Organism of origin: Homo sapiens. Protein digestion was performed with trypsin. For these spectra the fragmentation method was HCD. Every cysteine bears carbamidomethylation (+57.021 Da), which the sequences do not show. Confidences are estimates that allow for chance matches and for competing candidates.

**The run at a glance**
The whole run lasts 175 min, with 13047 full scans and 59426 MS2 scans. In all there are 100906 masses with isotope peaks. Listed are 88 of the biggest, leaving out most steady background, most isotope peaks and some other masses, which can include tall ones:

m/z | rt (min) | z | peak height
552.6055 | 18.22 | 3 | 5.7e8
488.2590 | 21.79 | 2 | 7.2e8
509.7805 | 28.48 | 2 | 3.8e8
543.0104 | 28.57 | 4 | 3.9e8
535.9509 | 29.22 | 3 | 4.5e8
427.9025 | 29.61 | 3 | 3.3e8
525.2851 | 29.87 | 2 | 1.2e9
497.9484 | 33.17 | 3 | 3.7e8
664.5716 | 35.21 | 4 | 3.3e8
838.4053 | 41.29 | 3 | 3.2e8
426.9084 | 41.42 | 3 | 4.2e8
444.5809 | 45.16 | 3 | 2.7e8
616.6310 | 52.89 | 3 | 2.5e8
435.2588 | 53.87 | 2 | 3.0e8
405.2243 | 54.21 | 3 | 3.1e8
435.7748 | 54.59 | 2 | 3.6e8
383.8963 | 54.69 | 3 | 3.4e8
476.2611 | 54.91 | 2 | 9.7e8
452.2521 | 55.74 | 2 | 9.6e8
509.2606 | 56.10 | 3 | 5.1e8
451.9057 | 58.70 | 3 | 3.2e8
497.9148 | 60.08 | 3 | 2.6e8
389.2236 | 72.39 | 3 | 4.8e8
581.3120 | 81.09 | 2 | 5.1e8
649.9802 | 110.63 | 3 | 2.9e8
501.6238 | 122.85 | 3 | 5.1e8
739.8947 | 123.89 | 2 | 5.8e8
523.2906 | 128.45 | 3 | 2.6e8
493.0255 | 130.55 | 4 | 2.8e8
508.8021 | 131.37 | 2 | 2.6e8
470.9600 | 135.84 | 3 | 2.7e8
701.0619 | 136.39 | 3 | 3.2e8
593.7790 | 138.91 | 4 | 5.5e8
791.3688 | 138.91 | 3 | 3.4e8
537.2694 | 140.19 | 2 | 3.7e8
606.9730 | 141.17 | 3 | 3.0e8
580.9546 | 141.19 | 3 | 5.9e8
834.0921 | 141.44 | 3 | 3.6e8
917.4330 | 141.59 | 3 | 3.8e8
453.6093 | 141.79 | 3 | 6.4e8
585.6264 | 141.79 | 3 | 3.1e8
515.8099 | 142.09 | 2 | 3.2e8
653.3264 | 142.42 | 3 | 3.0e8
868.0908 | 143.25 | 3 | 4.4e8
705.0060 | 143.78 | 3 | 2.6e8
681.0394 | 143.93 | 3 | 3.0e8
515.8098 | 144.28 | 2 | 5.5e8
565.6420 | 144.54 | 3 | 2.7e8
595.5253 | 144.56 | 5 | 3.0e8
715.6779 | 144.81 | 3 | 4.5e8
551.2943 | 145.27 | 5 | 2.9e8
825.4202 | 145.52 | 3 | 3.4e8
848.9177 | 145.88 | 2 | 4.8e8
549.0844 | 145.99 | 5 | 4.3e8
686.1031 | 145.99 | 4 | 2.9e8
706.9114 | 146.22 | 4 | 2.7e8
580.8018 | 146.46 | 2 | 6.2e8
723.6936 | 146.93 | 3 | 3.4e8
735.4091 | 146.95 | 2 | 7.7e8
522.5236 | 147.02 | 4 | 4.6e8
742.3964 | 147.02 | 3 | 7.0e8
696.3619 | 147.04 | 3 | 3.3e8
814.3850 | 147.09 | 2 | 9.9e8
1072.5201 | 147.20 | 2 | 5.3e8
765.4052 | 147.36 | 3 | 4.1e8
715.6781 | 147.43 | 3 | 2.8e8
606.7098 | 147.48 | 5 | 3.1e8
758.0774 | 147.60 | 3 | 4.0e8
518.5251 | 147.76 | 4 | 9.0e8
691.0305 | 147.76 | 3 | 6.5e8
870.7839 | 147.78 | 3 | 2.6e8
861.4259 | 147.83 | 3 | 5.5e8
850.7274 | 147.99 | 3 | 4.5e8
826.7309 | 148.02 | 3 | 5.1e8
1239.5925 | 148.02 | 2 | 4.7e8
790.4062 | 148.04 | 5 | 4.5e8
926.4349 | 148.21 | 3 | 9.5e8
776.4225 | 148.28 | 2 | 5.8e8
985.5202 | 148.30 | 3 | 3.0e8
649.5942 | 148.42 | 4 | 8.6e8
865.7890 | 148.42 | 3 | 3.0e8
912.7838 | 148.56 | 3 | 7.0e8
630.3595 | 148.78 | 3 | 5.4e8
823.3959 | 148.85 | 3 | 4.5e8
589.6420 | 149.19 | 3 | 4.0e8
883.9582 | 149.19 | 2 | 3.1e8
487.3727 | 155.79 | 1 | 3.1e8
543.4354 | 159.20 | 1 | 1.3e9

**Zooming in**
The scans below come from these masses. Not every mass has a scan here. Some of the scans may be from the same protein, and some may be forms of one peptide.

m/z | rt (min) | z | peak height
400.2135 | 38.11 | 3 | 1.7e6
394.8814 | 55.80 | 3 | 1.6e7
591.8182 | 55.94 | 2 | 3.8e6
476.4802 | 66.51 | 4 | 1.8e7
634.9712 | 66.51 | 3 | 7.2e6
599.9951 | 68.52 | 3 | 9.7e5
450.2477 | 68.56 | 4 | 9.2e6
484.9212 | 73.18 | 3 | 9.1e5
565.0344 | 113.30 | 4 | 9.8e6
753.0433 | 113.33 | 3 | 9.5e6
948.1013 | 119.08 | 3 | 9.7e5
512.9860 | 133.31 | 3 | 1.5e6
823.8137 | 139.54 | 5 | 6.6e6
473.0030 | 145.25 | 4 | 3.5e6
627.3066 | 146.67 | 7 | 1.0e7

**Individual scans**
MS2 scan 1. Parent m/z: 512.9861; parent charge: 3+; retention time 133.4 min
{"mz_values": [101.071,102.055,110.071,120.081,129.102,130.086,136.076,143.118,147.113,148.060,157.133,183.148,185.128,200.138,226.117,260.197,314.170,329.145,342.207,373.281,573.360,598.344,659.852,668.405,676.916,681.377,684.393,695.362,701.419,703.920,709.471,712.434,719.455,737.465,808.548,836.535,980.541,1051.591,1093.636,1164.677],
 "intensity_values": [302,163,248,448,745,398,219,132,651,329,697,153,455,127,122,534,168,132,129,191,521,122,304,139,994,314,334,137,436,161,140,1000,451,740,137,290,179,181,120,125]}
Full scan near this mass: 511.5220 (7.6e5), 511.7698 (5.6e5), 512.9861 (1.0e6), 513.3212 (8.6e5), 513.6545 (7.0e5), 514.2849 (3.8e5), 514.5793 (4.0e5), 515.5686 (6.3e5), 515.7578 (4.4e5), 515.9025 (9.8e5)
Leading candidate: LAVRPLSVQAEILK [99%]
Interpreted peaks:
101.071: imm Q
102.055: imm E
129.102: y1-H2O
130.086: y1-NH3
147.113: y1
157.133: a2
185.128: b2
260.197: y2
314.170: int AEI
329.145: int QAE
342.207: y6-H2O 2+
373.281: y3
573.360: y5
668.405: y12-NH3 2+
676.916: y12 2+
684.393: y6-NH3
701.419: y6
703.920: y13-NH3 2+
709.471: a7
712.434: y13 2+
719.455: b7-H2O
737.465: b7
836.535: b8
1164.677: b11

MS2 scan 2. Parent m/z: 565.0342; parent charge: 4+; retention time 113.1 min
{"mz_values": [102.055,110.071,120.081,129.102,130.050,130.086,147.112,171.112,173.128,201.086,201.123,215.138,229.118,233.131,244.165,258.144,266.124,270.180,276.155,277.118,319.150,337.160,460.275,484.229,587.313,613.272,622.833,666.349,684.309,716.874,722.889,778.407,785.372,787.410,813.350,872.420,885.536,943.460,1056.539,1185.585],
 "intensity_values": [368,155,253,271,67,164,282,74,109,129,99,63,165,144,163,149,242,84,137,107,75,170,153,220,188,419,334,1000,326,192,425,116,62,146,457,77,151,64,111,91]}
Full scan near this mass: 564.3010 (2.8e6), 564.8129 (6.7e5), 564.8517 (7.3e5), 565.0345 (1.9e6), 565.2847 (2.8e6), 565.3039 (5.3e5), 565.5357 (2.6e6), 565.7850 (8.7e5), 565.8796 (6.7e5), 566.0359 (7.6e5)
Leading candidate: HQAFEAELSANQSRIDALEK [99%]
Interpreted peaks:
102.055: imm E
110.071: imm H
120.081: imm F
129.102: y1-H2O
130.086: y1-NH3
147.112: y1
173.128: int LS-CO
201.086: int EA
201.123: int LS
229.118: int ID
258.144: y2-H2O
266.124: b2
276.155: y2
277.118: int FE
319.150: b3-H2O
337.160: b3
460.275: y4
484.229: b4
587.313: y10 2+
613.272: b5
622.833: y11 2+
666.349: y12 2+
684.309: b6
722.889: y13 2+
778.407: y14-H2O 2+
785.372: b14 2+
787.410: y14 2+
813.350: b7

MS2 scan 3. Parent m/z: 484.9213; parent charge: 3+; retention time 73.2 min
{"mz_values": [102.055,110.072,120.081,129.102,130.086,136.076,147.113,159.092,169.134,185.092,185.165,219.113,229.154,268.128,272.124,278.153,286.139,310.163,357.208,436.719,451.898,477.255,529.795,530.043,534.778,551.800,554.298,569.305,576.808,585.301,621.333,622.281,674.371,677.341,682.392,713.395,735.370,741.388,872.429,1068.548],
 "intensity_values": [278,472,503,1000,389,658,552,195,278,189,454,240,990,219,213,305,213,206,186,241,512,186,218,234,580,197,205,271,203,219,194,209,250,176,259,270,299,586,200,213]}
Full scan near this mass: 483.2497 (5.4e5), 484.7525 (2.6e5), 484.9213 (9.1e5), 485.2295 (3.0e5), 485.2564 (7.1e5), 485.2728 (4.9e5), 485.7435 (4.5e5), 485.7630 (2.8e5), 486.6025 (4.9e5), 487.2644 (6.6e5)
Leading candidate: VPSTPVHLTNEMK [99%]
Interpreted peaks:
102.055: imm E
110.072: imm H
129.102: y1-H2O
130.086: y1-NH3
147.113: y1
169.134: a2
268.128: int PST-H2O
278.153: y2
286.139: int PST
436.719: y7 2+
451.898: y12 3+
534.778: y9 2+
585.301: y10 2+
622.281: y5
677.341: y12 2+
735.370: y6
872.429: y7
1068.548: y9

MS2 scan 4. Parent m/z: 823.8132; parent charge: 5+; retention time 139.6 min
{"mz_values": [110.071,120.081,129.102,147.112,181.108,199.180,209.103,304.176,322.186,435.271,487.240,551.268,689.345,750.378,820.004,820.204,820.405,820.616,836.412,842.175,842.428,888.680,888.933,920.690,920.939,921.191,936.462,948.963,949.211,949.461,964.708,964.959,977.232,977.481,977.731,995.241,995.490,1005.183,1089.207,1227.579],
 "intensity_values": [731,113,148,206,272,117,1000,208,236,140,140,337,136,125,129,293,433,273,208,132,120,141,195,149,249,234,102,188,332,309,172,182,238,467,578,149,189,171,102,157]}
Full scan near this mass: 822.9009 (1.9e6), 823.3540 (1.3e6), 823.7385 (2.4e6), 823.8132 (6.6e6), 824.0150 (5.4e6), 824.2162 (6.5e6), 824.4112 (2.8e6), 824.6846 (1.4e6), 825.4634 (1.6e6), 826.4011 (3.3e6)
Leading candidate: HALLEADVAAHQDRIDGITIQARQFQDAGHFDAENIK selected as M+1 [65%]
Interpreted peaks:
110.071: imm H
120.081: imm F
129.102: y1-H2O
147.112: y1
181.108: a2
209.103: b2
304.176: b3-H2O
322.186: b3
435.271: b4
487.240: y8 2+
551.268: y10 2+
689.345: y6
750.378: b7
820.004: parent-H2O 5+
820.204: parent-NH3 5+
820.405: parent-NH3 5+ 13C
836.412: y7
1005.183: b27 3+
1089.207: y29 3+

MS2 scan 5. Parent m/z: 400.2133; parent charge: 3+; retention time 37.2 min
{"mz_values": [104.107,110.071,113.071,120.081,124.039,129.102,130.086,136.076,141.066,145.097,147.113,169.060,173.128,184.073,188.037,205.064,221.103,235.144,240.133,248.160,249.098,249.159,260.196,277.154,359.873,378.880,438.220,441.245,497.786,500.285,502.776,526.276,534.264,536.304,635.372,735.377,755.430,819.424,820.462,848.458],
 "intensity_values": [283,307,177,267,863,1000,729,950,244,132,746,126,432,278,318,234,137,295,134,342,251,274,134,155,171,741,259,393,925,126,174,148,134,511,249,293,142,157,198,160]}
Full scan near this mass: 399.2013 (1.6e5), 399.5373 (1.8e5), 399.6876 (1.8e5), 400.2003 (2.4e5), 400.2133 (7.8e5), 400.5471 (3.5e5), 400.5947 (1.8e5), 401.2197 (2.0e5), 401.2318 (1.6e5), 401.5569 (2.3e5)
Leading candidate: GM[Oxidation]LARGSYSIK [90%]
Interpreted peaks:
129.102: y1-H2O
130.086: y1-NH3
136.076: imm Y
141.066: b2-CH4SO
147.113: y1
205.064: b2
260.196: y2
378.880: parent-CH4SO 3+
441.245: y8 2+
497.786: y9 2+

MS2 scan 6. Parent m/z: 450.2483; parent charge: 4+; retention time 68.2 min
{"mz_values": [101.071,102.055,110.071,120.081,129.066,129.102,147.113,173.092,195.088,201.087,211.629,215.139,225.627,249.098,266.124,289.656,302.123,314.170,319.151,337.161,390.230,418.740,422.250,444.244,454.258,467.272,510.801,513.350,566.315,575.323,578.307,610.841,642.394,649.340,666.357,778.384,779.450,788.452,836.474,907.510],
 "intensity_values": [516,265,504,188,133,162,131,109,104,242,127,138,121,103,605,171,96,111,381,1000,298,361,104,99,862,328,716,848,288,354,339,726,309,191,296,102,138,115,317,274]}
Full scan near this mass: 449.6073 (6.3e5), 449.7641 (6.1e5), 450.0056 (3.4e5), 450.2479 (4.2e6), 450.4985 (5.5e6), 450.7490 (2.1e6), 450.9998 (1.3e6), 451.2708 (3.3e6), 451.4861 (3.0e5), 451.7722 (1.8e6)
Leading candidate: HQALQAEIAGHEPRIK [99%]
Interpreted peaks:
101.071: imm Q
102.055: imm E
110.071: imm H
129.066: int AG
129.102: y1-H2O
147.113: y1
173.092: int AE-CO
195.088: int GH
201.087: int AE
225.627: b4 2+
249.098: b2-NH3
266.124: b2
289.656: b5 2+
314.170: int AEI
319.151: b3-H2O
337.161: b3
390.230: y6 2+
418.740: y7 2+
454.258: y8 2+
510.801: y9 2+
513.350: y4
566.315: y10-H2O 2+
575.323: y10 2+
578.307: b5
610.841: y11 2+
642.394: y5
649.340: b6
666.357: y12-NH3 2+
778.384: b7
779.450: y6
836.474: y7
907.510: y8

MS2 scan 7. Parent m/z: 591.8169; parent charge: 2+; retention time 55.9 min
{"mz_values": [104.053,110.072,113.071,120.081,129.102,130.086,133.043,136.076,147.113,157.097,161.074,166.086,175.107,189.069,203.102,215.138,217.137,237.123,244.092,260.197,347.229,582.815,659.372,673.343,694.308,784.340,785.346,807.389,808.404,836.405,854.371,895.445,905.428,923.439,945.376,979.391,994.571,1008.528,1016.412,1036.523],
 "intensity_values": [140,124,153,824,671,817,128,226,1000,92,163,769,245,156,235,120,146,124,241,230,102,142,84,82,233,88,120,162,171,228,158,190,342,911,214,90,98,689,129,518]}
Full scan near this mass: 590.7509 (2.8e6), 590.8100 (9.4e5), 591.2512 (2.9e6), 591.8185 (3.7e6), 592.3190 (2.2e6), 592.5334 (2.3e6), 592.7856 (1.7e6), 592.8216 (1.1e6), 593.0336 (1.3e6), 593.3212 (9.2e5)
Relative to scan 5, the neutral mass is about 16.00 Da lighter. Shared peaks include that scan's y1 and y2. Shifted by that mass: scan 5's b2 to 189.069.
Leading candidate: GMLARGSYSIK [99%]
Interpreted peaks:
104.053: imm M
129.102: y1-H2O
130.086: y1-NH3
136.076: imm Y
147.113: y1
161.074: a2
189.069: b2
260.197: y2
347.229: y3
582.815: parent-H2O 2+
673.343: b7
836.405: b8
895.445: a9
905.428: b9-H2O
923.439: b9
994.571: y9
1008.528: a10
1036.523: b10

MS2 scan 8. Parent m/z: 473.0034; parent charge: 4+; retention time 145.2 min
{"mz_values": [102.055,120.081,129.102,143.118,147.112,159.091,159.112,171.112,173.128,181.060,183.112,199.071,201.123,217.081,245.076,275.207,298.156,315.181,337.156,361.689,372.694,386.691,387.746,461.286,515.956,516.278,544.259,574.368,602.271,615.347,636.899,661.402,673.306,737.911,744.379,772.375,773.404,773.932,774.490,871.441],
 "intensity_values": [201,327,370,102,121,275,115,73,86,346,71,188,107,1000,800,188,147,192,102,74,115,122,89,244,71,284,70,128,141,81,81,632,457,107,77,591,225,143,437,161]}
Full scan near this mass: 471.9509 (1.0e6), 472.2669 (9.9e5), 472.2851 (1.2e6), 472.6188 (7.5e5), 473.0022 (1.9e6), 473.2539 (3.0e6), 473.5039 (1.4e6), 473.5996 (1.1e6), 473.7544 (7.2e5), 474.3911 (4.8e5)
Leading candidate: DEVAARMNEVISLWKK [99%]
Interpreted peaks:
102.055: imm E
129.102: y1-H2O
143.118: int VA-CO
147.112: y1
159.091: imm W
171.112: int VA
173.128: int IS-CO
183.112: int IS-H2O
201.123: int IS
217.081: a2
245.076: b2
275.207: y2
315.181: int WK
387.746: y6 2+
461.286: y3
515.956: y13 3+
574.368: y4
661.402: y5
737.911: y12 2+
774.490: y6

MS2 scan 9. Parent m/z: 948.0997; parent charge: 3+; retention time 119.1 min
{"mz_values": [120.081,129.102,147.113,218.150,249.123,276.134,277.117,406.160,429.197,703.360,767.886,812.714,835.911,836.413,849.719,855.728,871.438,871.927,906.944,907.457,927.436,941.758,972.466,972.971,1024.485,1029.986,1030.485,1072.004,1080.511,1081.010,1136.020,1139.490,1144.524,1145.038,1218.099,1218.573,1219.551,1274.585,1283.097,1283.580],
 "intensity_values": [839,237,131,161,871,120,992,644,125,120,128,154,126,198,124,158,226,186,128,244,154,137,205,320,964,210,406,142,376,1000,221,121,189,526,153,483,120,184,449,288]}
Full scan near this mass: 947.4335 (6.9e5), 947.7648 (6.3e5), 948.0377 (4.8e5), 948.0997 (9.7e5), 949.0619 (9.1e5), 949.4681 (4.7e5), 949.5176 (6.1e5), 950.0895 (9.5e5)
Leading candidate: FEEFQTDMAAHEERVNEVN[Deamidated]QFAAK selected as M+1 [40%] or FEEFQ[Deamidated]TDMAAHEERVNEVNQFAAK selected as M+1 [25%] or FEEFQTDMAAHEERVN[Deamidated]EVNQFAAK selected as M+1 [20%]
Interpreted peaks for the leading candidate:
120.081: imm F
129.102: y1-H2O
147.113: y1
218.150: y2
249.123: a2
276.134: int FQ
277.117: b2
406.160: b3
703.360: y12 2+
767.886: y13 2+
812.714: y21 3+
836.413: y14 2+
855.728: y22 3+
871.927: y15 2+
907.457: y8
941.758: parent-H2O 3+
972.971: y17 2+
1030.485: y18 2+
1072.004: y19-H2O 2+
1081.010: y19 2+
1136.020: y20-H2O 2+
1139.490: b19 2+
1145.038: y20 2+
1218.573: y21 2+
1274.585: y22-NH3 2+
1283.097: y22 2+

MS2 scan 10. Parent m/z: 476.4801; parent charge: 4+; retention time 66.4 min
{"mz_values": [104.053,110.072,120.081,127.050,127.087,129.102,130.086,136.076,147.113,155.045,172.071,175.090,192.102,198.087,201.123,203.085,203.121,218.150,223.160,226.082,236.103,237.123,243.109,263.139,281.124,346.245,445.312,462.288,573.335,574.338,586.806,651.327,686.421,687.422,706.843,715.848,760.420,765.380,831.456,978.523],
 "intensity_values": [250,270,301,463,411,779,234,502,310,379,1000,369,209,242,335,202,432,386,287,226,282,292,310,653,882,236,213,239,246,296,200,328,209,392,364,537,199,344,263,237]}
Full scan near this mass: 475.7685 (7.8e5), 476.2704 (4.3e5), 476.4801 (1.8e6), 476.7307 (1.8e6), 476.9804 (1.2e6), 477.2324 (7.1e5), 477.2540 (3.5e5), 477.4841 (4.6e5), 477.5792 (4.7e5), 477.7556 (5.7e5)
Leading candidate: GNAMVEEGHFAAEDVKAK [99%]
Interpreted peaks:
104.053: imm M
110.072: imm H
120.081: imm F
129.102: y1-H2O
130.086: y1-NH3
147.113: y1
155.045: b2-NH3
172.071: b2
175.090: int AM-CO
201.123: y2-NH3
203.085: int AM
218.150: y2
223.160: y4 2+
226.082: b3-NH3
243.109: b3
346.245: y3
445.312: y4
586.806: y11 2+
651.327: y12 2+
706.843: y13-H2O 2+
715.848: y13 2+
760.420: y7
765.380: y14 2+
831.456: y8
978.523: y9

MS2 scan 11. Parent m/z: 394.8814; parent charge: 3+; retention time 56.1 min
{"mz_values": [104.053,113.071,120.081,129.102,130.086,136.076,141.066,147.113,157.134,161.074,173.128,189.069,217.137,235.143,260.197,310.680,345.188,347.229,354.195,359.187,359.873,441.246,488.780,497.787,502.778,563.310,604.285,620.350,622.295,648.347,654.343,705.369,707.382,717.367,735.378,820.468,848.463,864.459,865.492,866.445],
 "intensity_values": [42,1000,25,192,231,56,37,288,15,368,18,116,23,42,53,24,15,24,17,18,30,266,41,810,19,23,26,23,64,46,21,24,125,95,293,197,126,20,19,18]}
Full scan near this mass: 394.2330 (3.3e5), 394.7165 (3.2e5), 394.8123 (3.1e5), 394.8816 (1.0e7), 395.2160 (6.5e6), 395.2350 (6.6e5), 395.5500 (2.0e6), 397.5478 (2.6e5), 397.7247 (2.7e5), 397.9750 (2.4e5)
The same neutral mass as scan 7, at another charge and at about the same time. The peaks in common include that scan's b2, y1, y2 and y3.
Leading candidate: GMLARGSYSIK [99%]
Interpreted peaks:
104.053: imm M
129.102: y1-H2O
130.086: y1-NH3
136.076: imm Y
147.113: y1
161.074: a2
189.069: b2
260.197: y2
347.229: y3
441.246: y8 2+
488.780: y9-H2O 2+
497.787: y9 2+
563.310: y10 2+
654.343: y6
864.459: y8-NH3

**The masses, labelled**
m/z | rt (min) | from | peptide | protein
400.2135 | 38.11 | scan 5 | GM[Oxidation]LARGSYSIK | ARHGDIA
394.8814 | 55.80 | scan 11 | GMLARGSYSIK | ARHGDIA
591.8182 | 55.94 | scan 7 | GMLARGSYSIK | ARHGDIA
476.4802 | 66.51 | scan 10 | GNAMVEEGHFAAEDVKAK | SPTAN1
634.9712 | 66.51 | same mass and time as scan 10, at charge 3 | GNAMVEEGHFAAEDVKAK | SPTAN1
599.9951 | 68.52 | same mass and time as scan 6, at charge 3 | HQALQAEIAGHEPRIK | SPTAN1
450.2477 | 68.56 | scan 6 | HQALQAEIAGHEPRIK | SPTAN1
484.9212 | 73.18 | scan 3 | VPSTPVHLTNEMK | PTPN13
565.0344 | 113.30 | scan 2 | HQAFEAELSANQSRIDALEK | SPTAN1
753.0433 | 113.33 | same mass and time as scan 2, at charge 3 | HQAFEAELSANQSRIDALEK | SPTAN1
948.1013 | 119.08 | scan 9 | FEEFQTDMAAHEERVNEVN[Deamidated]QFAAK selected as M+1 (uncertain) | SPTAN1
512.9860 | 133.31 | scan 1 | LAVRPLSVQAEILK | PTPN13
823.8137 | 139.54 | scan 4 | HALLEADVAAHQDRIDGITIQARQFQDAGHFDAENIK selected as M+1 (uncertain) | SPTAN1, if the peptide is right
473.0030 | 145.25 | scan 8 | DEVAARMNEVISLWKK | SPTAN1
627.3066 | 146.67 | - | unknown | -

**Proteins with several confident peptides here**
- Scans 1 and 3: 2 peptides of Tyrosine-protein phosphatase non-receptor type 13 (PTPN13, Q12923). These scans cover residues 920-933 and 1185-1197 of its 2485 residues.
- Scans 2, 6, 8, 9 and 10: 5 peptides of Spectrin alpha chain, non-erythrocytic 1 (SPTAN1, Q13813). These scans cover residues 191-214, 614-633, 647-662, 826-841 and 847-864 of its 2472 residues. Scan 4 may belong here too.